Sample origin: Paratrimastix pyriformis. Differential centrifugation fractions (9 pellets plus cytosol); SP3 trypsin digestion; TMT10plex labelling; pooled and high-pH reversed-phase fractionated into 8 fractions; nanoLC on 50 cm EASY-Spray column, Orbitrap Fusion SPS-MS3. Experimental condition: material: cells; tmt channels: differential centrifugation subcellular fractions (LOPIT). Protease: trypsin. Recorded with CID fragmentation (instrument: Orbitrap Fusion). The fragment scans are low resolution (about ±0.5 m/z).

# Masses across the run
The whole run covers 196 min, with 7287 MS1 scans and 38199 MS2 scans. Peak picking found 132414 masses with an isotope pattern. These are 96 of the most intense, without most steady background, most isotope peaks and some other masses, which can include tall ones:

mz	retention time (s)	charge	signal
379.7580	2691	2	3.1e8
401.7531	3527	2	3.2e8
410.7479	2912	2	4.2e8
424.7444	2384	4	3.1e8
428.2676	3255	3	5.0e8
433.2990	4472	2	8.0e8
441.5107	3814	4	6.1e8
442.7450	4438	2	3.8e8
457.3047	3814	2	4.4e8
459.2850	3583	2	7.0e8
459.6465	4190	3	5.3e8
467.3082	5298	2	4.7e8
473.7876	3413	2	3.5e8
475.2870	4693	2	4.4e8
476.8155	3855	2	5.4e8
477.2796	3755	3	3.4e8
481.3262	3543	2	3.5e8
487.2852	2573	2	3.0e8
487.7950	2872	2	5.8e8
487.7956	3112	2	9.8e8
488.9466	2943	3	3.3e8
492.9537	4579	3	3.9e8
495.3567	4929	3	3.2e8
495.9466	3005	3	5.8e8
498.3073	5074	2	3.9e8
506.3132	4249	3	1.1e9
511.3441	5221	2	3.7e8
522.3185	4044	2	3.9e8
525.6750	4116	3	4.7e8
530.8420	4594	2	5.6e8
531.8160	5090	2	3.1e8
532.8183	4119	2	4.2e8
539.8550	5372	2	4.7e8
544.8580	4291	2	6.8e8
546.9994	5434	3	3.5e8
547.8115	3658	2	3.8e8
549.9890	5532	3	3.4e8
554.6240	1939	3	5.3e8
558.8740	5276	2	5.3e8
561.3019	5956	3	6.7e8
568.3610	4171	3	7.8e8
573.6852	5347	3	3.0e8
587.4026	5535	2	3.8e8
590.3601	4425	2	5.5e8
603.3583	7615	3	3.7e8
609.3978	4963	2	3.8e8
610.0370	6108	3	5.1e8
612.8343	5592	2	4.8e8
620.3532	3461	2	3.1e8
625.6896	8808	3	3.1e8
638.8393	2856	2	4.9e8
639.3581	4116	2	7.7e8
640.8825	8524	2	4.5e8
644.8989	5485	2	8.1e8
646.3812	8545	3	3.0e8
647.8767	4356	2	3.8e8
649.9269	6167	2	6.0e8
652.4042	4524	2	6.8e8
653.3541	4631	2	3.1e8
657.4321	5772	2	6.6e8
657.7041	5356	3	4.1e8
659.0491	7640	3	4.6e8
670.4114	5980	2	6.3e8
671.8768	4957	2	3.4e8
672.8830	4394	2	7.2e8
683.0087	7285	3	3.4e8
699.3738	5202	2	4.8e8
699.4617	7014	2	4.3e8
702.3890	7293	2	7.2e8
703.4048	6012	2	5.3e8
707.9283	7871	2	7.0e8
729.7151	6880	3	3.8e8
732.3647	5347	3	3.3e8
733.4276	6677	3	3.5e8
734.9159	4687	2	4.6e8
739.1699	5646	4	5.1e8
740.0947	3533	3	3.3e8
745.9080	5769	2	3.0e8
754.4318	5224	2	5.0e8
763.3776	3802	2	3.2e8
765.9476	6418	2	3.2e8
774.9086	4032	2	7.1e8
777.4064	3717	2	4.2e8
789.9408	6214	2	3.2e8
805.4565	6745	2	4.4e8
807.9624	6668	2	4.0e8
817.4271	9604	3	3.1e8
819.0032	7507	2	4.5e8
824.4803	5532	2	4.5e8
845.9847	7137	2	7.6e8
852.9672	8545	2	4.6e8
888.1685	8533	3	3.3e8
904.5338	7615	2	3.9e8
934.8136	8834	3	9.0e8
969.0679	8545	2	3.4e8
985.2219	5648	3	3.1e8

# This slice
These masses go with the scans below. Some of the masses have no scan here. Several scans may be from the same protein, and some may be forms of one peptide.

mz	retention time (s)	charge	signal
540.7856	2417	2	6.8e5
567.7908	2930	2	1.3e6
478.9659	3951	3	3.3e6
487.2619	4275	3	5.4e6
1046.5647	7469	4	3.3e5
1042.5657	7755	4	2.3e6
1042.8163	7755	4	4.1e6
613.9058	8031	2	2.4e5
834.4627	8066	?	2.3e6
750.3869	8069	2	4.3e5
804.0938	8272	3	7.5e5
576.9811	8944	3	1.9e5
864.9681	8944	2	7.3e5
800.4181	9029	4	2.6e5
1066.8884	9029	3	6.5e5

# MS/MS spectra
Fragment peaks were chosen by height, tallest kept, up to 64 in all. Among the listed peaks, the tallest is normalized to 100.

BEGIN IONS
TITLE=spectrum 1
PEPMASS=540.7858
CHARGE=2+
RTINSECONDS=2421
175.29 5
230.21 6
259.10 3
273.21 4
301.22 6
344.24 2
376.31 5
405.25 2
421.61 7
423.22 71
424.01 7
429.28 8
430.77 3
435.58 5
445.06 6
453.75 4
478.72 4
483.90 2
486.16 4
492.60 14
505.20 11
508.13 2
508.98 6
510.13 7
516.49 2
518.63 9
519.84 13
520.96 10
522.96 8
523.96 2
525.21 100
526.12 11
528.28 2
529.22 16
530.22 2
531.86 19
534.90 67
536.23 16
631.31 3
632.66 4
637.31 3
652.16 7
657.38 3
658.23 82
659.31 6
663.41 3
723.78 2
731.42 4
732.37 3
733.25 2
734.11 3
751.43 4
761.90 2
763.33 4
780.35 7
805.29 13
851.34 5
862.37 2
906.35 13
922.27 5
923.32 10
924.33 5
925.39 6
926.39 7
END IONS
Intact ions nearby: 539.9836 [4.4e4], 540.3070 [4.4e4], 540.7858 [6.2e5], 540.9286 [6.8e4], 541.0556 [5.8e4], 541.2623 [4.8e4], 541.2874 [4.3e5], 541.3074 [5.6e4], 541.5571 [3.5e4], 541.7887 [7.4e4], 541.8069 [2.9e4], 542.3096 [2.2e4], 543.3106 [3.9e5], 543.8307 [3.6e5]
ID: [TMT6plex]-AQGGDFTR
ID confidence: 0.98
Fragment matches: 525.21 is b4-H2O+; 658.23 is b5+; 423.22 is y3+; 531.86 is precursor-H2O++; 805.29 is b6+; 906.35 is b7+; 526.12 is b4-H2O+ isotope; 429.28 is b2+; 652.16 is y6+; 780.35 is y7+; 659.31 is b5+ isotope; 301.22 is b1+; 486.16 is b3+; 273.21 is a1+; 763.33 is y7-NH3+; 259.10 is y2-NH3+

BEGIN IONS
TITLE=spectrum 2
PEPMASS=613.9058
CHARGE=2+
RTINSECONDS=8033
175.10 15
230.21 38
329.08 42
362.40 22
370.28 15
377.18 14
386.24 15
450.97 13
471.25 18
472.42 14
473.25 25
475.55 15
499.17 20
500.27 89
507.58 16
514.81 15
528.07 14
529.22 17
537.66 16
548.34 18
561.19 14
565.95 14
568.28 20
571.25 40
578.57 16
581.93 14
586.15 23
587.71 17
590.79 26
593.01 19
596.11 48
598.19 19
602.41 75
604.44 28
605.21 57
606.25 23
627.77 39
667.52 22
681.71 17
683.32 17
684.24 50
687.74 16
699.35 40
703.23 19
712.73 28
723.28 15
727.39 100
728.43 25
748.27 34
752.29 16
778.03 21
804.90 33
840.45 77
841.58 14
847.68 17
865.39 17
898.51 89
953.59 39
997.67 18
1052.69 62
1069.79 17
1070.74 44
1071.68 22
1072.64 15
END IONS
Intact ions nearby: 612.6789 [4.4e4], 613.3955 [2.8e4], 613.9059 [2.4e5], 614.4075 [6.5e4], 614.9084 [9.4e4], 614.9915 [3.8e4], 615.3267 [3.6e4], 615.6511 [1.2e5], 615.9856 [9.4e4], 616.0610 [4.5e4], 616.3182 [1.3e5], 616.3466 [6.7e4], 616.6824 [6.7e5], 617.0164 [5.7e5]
ID: [TMT6plex]-VGLVELLVR
ID confidence: 0.99
Fragment matches: 727.39 is b5+; 500.27 is y4+; 898.51 is y8+; 840.45 is b6+; 1052.69 is b8+; 605.21 is precursor-H2O++; 329.08 is b1+; 953.59 is b7+; 728.43 is y6+; 499.17 is b3+; 471.25 is a3+; 386.24 is b2+; 175.10 is y1+

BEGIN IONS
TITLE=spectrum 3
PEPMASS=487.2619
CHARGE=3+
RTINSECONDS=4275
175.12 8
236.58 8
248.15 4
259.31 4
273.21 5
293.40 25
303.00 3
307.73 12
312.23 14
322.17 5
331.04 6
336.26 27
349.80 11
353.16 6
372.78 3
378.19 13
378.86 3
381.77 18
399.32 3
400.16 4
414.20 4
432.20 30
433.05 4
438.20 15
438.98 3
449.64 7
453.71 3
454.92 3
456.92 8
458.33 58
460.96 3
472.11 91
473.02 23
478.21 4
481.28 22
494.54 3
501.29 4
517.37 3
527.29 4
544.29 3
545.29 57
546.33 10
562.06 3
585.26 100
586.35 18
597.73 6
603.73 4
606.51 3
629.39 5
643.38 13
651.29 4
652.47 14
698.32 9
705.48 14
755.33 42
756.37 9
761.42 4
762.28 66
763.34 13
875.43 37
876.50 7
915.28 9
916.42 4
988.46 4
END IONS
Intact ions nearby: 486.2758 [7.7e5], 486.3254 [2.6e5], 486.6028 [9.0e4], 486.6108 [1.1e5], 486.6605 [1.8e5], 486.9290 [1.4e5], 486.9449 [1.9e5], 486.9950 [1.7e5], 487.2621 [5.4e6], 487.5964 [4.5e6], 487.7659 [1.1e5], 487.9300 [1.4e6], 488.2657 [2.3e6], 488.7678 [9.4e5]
ID: [TMT6plex]-TTIC[Carbamidomethyl]GLIC[Carbamidomethyl]HR
ID confidence: 0.99
Fragment matches: 585.26 is y4+; 472.11 is y3+; 762.28 is b5+; 458.33 is y7++; 545.29 is b3+; 755.33 is y6+; 875.43 is b6+; 432.20 is b2+; 473.02 is y3+ isotope; 481.28 is precursor-H2O+++; 586.35 is y4+ isotope; 381.77 is b5++; 438.20 is b6++; 312.23 is y2+; 763.34 is b5+ isotope; 643.38 is b9++; 378.19 is y6++; 349.80 is y5++; 546.33 is b3+ isotope; 915.28 is y7+; 756.37 is y6+ isotope; 698.32 is y5+; 175.12 is y1+; 236.58 is y3++; 876.50 is b6+ isotope; 988.46 is b7+; 527.29 is b3-H2O+; 916.42 is y7+ isotope; 414.20 is b2-H2O+; 433.05 is b2+ isotope; 517.37 is a3+

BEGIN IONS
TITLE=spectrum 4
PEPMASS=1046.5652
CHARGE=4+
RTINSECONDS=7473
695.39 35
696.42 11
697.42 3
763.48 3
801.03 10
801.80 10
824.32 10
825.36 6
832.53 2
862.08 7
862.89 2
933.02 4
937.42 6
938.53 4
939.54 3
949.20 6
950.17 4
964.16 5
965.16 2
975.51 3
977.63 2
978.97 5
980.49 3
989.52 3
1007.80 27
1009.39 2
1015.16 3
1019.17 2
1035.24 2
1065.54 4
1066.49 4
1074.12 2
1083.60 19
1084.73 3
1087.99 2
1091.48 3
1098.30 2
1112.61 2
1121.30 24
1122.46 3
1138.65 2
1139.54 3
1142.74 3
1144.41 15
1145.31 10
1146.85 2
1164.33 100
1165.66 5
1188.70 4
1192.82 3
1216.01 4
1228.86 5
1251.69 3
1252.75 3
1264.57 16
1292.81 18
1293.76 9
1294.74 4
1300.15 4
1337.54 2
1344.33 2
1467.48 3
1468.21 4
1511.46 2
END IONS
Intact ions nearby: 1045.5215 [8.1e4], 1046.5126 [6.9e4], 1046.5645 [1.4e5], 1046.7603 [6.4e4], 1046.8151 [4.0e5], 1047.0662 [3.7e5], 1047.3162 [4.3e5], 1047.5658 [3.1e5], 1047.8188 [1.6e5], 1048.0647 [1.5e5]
ID: [TMT6plex]-AM[Oxidation]INNEGYIPAAVHHPNVLPAAGPPLEVQLEPGGPVLR
ID confidence: 0.90
Fragment matches: 1164.33 is y11+ or y34-H2O+++; 695.39 is y7+; 1121.30 is b8-NH3+; 1144.41 is b19++; 696.42 is y7+ isotope; 801.03 is y15++; 824.32 is y8+; 937.42 is y9+; 825.36 is y8+ isotope; 949.20 is y19++; 938.53 is y9+ isotope; 1065.54 is y10+; 1122.46 is b8-NH3+ isotope; 1251.69 is b9+; 975.51 is b7+; 1252.75 is b9+ isotope; 1138.65 is b8+

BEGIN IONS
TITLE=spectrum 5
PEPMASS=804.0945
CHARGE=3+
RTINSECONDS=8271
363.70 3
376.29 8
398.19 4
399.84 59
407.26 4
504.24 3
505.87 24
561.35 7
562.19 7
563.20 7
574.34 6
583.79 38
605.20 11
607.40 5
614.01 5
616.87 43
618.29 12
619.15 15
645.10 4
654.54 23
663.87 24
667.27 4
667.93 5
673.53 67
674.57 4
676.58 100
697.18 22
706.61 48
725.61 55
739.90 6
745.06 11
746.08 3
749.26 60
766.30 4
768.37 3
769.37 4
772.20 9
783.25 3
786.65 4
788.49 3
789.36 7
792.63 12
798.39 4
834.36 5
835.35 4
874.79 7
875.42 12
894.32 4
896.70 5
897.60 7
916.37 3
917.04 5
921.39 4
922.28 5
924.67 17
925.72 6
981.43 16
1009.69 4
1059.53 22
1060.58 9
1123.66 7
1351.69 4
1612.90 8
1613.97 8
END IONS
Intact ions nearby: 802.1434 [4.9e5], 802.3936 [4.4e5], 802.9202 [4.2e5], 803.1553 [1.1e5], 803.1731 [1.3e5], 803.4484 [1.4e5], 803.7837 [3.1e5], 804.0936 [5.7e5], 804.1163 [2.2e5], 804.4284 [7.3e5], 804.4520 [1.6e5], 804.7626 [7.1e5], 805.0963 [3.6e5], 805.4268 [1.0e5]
ID: [TMT6plex]-ARPEDPDIIDPYHVLGVGAF
ID confidence: 0.60
Fragment matches: 676.58 is b10++; 673.53 is b16+++; 749.26 is b19+++; 399.84 is b5++; 706.61 is b17+++; 616.87 is b14+++; 583.79 is b13+++; 505.87 is b7++; 654.54 is b15+++; 1059.53 is y10+; 924.67 is b14++; 981.43 is b15++; 619.15 is b9++; 875.42 is b13++; 1060.58 is y10+ isotope; 1613.97 is y15+ isotope; 1612.90 is y15+; 563.20 is y6+; 1123.66 is b8+; 1009.69 is b16++; 1351.69 is b10+

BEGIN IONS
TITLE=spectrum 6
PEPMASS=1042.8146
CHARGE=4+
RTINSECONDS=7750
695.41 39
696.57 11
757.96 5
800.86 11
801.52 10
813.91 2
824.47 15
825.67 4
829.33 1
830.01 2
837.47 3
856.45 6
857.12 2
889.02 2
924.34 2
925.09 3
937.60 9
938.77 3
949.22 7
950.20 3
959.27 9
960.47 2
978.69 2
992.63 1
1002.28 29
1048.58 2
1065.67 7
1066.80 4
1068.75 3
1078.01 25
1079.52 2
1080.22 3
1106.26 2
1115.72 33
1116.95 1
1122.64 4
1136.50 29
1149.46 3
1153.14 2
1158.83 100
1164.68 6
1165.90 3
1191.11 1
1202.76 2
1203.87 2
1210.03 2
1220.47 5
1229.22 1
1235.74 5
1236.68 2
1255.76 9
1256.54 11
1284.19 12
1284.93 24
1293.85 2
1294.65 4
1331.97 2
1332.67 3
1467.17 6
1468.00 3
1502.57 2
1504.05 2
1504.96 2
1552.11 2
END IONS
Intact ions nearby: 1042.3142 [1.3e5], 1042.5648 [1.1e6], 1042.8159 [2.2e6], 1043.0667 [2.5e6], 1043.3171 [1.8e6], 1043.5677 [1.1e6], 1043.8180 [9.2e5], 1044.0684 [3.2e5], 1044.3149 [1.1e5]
ID: [TMT6plex]-AMINNEGYIPAAVHHPNVLPAAGPPLEVQLEPGGPVLR at M+1
ID confidence: 0.80
Fragment matches: 695.41 is y7+; 1115.72 is b30+++; 1136.50 is b19++; 1002.28 is b27+++; 1078.01 is b29+++; 824.47 is y8+; 1284.19 is b23++; 800.86 is y15++; 696.57 is y7+ isotope; 959.27 is b7+ or b26+++; 1255.76 is b22++; 937.60 is y9+; 1065.67 is y10+; 949.22 is y19++; 1164.68 is y11+; 1235.74 is b9+; 1066.80 is y10+ isotope; 1122.64 is b8+; 938.77 is y9+ isotope; 1293.85 is y12+; 1236.68 is b9+ isotope

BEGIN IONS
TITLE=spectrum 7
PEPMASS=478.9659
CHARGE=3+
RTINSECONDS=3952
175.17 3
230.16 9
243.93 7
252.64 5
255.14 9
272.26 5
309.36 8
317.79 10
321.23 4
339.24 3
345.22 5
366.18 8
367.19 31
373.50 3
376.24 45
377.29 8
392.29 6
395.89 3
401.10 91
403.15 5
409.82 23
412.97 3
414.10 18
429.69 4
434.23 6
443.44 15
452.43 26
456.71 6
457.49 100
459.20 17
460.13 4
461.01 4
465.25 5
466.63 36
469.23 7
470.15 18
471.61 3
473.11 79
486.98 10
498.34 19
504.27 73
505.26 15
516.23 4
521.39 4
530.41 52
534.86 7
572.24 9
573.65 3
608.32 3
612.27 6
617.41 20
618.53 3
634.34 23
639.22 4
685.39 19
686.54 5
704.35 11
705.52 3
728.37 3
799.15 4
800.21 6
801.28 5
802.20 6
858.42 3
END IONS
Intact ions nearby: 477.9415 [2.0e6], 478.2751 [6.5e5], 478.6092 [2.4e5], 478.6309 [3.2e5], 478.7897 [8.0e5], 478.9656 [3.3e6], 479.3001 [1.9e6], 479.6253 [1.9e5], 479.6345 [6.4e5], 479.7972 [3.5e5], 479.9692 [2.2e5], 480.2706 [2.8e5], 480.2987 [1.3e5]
ID: [TMT6plex]-HLPGPSLQK[TMT6plex]
ID confidence: 0.99
Fragment matches: 457.49 is b7-H2O++; 401.10 is y5++; 473.11 is precursor-H2O+++; 504.27 is y2+; 530.41 is b8++; 376.24 is y1+; 466.63 is b7++; 367.19 is b1+; 634.34 is b4+; 409.82 is b6++; 617.41 is y3+; 505.26 is y2+ isotope; 704.35 is y4+; 317.79 is b4++; 377.29 is y1+ isotope; 366.18 is b5++; 534.86 is y8++; 252.64 is y2++; 429.69 is y6++; 339.24 is a1+; 858.42 is y6+; 705.52 is y4+ isotope; 618.53 is y3+ isotope

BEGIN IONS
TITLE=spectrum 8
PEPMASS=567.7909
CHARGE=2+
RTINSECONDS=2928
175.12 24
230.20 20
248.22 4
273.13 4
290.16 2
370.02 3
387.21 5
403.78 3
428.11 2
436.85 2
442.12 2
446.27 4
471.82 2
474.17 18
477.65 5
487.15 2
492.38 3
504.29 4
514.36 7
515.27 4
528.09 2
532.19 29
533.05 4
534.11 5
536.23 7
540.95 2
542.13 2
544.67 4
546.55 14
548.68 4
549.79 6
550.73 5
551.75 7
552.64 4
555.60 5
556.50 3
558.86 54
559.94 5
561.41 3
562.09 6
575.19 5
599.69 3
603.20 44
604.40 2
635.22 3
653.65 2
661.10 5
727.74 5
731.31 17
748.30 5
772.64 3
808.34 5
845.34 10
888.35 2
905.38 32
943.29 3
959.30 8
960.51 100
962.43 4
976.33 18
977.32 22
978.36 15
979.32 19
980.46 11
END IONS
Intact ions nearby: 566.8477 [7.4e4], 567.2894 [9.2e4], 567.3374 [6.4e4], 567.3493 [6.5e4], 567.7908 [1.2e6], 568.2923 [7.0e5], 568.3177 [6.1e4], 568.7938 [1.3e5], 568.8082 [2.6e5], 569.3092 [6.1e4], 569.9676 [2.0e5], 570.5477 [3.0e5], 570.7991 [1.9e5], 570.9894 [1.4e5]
ID: [TMT6plex]-PFEQNDR
ID confidence: 0.99
Fragment matches: 960.51 is b6+; 558.86 is precursor-H2O++; 603.20 is b3+; 532.19 is y4+; 175.12 is y1+; 474.17 is b2+; 731.31 is b4+; 845.34 is b5+; 808.34 is y6+; 575.19 is a3+; 533.05 is y4+ isotope; 273.13 is y2-NH3+; 446.27 is a2+; 943.29 is b6-NH3+; 290.16 is y2+; 604.40 is b3+ isotope

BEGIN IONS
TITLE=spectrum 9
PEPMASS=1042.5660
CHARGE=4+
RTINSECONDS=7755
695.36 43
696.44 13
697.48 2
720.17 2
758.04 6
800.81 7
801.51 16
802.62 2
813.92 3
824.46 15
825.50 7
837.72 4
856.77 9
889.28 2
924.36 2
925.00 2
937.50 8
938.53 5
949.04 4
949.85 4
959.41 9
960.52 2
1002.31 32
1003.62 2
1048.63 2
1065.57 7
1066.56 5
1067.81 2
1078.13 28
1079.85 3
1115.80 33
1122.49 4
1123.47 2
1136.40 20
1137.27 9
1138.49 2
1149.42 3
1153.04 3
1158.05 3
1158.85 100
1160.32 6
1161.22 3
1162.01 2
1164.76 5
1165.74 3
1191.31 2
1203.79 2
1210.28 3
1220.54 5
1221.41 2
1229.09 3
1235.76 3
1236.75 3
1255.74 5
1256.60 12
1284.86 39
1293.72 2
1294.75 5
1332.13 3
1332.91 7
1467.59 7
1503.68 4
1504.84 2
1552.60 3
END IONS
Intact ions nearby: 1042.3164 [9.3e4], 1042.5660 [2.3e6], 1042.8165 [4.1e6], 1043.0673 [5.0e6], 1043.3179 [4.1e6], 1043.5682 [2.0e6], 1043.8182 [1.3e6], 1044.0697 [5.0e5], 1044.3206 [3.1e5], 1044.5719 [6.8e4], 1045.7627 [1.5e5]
Relative to scan 4, the neutral mass is about 16.00 Da lighter. The peaks in common include scan 4's y7+, y8+, y9+, y10+ and y19++. Moved by the same mass, divided by the ion's charge: scan 4's b7+ to 959.41, b8+ to 1122.49, b19++ to 1136.40.
ID: [TMT6plex]-AMINNEGYIPAAVHHPNVLPAAGPPLEVQLEPGGPVLR
ID confidence: 0.99
Fragment matches: 695.36 is y7+; 1002.31 is b27+++; 1136.40 is b19++; 824.46 is y8+; 696.44 is y7+ isotope; 959.41 is b7+; 856.77 is b23+++; 937.50 is y9+; 1332.91 is b24++; 825.50 is y8+ isotope; 1065.57 is y10+; 1255.74 is b22++; 938.53 is y9+ isotope; 1066.56 is y10+ isotope; 949.04 is y19++; 1122.49 is b8+; 960.52 is b7+ isotope; 1293.72 is y12+; 1123.47 is b8+ isotope

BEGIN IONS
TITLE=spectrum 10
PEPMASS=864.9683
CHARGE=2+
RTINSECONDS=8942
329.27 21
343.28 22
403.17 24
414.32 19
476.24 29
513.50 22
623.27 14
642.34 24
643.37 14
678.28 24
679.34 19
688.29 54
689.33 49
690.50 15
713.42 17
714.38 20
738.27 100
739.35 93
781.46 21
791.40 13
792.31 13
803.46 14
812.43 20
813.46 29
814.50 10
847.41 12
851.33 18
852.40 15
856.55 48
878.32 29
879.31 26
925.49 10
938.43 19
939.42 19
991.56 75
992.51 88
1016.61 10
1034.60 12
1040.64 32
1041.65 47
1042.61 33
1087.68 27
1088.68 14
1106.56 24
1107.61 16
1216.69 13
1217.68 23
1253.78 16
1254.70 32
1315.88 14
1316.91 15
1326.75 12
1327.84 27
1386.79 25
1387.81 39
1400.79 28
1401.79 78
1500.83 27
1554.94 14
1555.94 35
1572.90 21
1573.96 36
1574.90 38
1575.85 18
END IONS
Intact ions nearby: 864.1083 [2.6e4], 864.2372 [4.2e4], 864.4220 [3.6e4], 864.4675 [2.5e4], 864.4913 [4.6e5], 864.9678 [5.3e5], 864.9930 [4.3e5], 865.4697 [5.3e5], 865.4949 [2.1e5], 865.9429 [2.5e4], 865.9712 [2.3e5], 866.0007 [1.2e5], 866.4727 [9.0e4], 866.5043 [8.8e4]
ID: [TMT6plex]-VFFDISIGGFNAGR
ID confidence: 0.99
Fragment matches: 738.27 is b4+; 991.56 is y10+; 476.24 is b2+; 878.32 is y9+; 1400.79 is y13+; 1106.56 is y11+; 678.28 is y7+; 329.27 is b1+; 938.43 is b6+; 851.33 is b5+; 1253.78 is y12+; 1107.61 is y11+ isotope; 623.27 is b3+; 1554.94 is b13+; 791.40 is y8+

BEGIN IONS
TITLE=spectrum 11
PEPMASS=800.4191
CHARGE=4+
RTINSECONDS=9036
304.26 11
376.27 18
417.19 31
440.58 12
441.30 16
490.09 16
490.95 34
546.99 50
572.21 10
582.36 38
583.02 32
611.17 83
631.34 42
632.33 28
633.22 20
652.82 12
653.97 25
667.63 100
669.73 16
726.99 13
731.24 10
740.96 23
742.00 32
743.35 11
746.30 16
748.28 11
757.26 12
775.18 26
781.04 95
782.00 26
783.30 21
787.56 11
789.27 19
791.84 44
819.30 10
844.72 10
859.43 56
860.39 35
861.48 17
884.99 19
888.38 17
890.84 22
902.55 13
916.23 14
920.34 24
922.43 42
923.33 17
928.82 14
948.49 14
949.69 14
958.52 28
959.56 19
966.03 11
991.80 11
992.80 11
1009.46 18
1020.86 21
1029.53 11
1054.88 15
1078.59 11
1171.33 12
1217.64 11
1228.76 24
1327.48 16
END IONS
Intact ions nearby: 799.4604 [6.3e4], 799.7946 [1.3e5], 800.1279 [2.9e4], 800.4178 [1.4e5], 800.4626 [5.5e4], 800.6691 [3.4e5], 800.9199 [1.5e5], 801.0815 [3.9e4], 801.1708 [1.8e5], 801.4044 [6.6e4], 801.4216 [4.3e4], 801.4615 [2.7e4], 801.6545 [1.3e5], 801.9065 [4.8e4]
ID: [TMT6plex]-DLVHDAVLAGIFNDEGSGSNVDITIIER
ID confidence: 0.99
Fragment matches: 667.63 is b11++; 611.17 is b10++; 859.43 is y7+; 546.99 is b8++; 631.34 is y5+; 582.36 is b9++; 860.39 is y7+ isotope; 417.19 is y3+; 958.52 is y8+; 920.34 is b15++; 740.96 is b12++; 1020.86 is b18++; 959.56 is y8+ isotope; 948.49 is b16++; 304.26 is y2+

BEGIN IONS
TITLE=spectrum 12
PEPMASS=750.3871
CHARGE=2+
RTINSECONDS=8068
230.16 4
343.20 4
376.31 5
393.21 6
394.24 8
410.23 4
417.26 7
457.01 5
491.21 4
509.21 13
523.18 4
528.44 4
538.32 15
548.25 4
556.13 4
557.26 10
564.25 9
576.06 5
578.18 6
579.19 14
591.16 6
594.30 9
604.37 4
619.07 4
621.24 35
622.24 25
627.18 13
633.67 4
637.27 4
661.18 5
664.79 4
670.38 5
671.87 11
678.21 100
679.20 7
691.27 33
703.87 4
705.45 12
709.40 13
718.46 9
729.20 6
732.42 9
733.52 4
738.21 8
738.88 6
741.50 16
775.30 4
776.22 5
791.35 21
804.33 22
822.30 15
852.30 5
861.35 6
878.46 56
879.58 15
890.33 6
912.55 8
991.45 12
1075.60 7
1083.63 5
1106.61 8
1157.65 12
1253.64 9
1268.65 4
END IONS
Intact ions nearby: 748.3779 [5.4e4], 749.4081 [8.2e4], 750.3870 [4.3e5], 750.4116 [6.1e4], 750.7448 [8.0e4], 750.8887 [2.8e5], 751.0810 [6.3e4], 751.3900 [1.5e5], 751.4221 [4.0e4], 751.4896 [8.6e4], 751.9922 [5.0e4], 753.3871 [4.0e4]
Relative to scan 10, the neutral mass is about 229.16 Da lighter. The peaks in common include that scan's y7+, y8+, y9+, y10+, y11+ and y12+. Moved by the same mass: scan 10's b3+ to 394.24, b4+ to 509.21, b5+ to 622.24, b6+ to 709.40.
ID: VFFDISIGGFNAGR
ID confidence: 0.99
Fragment matches: 678.21 is y7+; 878.46 is y9+; 621.24 is y6+; 691.27 is b6-H2O+; 622.24 is b5+; 804.33 is b7-H2O+; 791.35 is y8+; 741.50 is precursor-H2O++; 879.58 is y9+ isotope; 822.30 is b7+; 627.18 is y12++; 709.40 is b6+; 509.21 is b4+; 991.45 is y10+; 564.25 is y5+; 594.30 is a5+; 1253.64 is y12+; 1106.61 is y11+; 394.24 is b3+; 679.20 is y7+ isotope; 417.26 is y4+; 661.18 is y7-NH3+; 1083.63 is b10+; 1268.65 is b12+; 491.21 is b4-H2O+

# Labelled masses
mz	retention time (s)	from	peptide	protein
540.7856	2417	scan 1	[TMT6plex]-AQGGDFTR	Peptidyl-prolyl cis-trans isomerase (A0ABQ8UZP7)
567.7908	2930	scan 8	[TMT6plex]-PFEQNDR	Protein kinase domain-containing protein (A0ABQ8UAX5)
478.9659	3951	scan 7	[TMT6plex]-HLPGPSLQK[TMT6plex]	Protein kinase domain-containing protein (A0ABQ8UAX5)
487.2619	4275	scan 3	[TMT6plex]-TTIC[Carbamidomethyl]GLIC[Carbamidomethyl]HR	Proteasome subunit beta type-7 (A0ABQ8V282)
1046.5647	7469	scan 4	[TMT6plex]-AM[Oxidation]INNEGYIPAAVHHPNVLPAAGPPLEVQLEPGGPVLR	Protein kinase domain-containing protein (A0ABQ8UAX5)
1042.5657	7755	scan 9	[TMT6plex]-AMINNEGYIPAAVHHPNVLPAAGPPLEVQLEPGGPVLR	Protein kinase domain-containing protein (A0ABQ8UAX5)
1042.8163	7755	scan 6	[TMT6plex]-AMINNEGYIPAAVHHPNVLPAAGPPLEVQLEPGGPVLR at M+1 (uncertain)	Protein kinase domain-containing protein (A0ABQ8UAX5), if the peptide is right
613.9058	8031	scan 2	[TMT6plex]-VGLVELLVR	a variant or close relative of Protein kinase domain-containing protein (A0ABQ8UAX5)
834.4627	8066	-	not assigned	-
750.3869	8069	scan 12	VFFDISIGGFNAGR	Peptidyl-prolyl cis-trans isomerase (A0ABQ8UZP7)
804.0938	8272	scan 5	[TMT6plex]-ARPEDPDIIDPYHVLGVGAF (uncertain)	Protein kinase domain-containing protein (A0ABQ8UAX5), if the peptide is right
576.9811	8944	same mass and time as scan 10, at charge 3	[TMT6plex]-VFFDISIGGFNAGR	Peptidyl-prolyl cis-trans isomerase (A0ABQ8UZP7)
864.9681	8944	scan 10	[TMT6plex]-VFFDISIGGFNAGR	Peptidyl-prolyl cis-trans isomerase (A0ABQ8UZP7)
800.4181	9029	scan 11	[TMT6plex]-DLVHDAVLAGIFNDEGSGSNVDITIIER	Proteasome subunit beta type-7 (A0ABQ8V282)
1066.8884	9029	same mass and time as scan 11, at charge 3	[TMT6plex]-DLVHDAVLAGIFNDEGSGSNVDITIIER	Proteasome subunit beta type-7 (A0ABQ8V282)

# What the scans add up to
- Scans 1, 10 and 12: 2 peptides of Peptidyl-prolyl cis-trans isomerase (PAPYR_35, A0ABQ8UZP7). These scans cover residues 6-19 and 64-71 of its 167 residues.
- Scans 2, 4, 7, 8 and 9: 4 peptides of Protein kinase domain-containing protein (PAPYR_9050, A0ABQ8UAX5) or of its close relatives. Scans 5 and 6 may belong here too.
- Scans 3 and 11: 2 peptides of Proteasome subunit beta type-7 (PAPYR_456, A0ABQ8V282). These scans cover residues 69-78 and 223-250 of its 317 residues.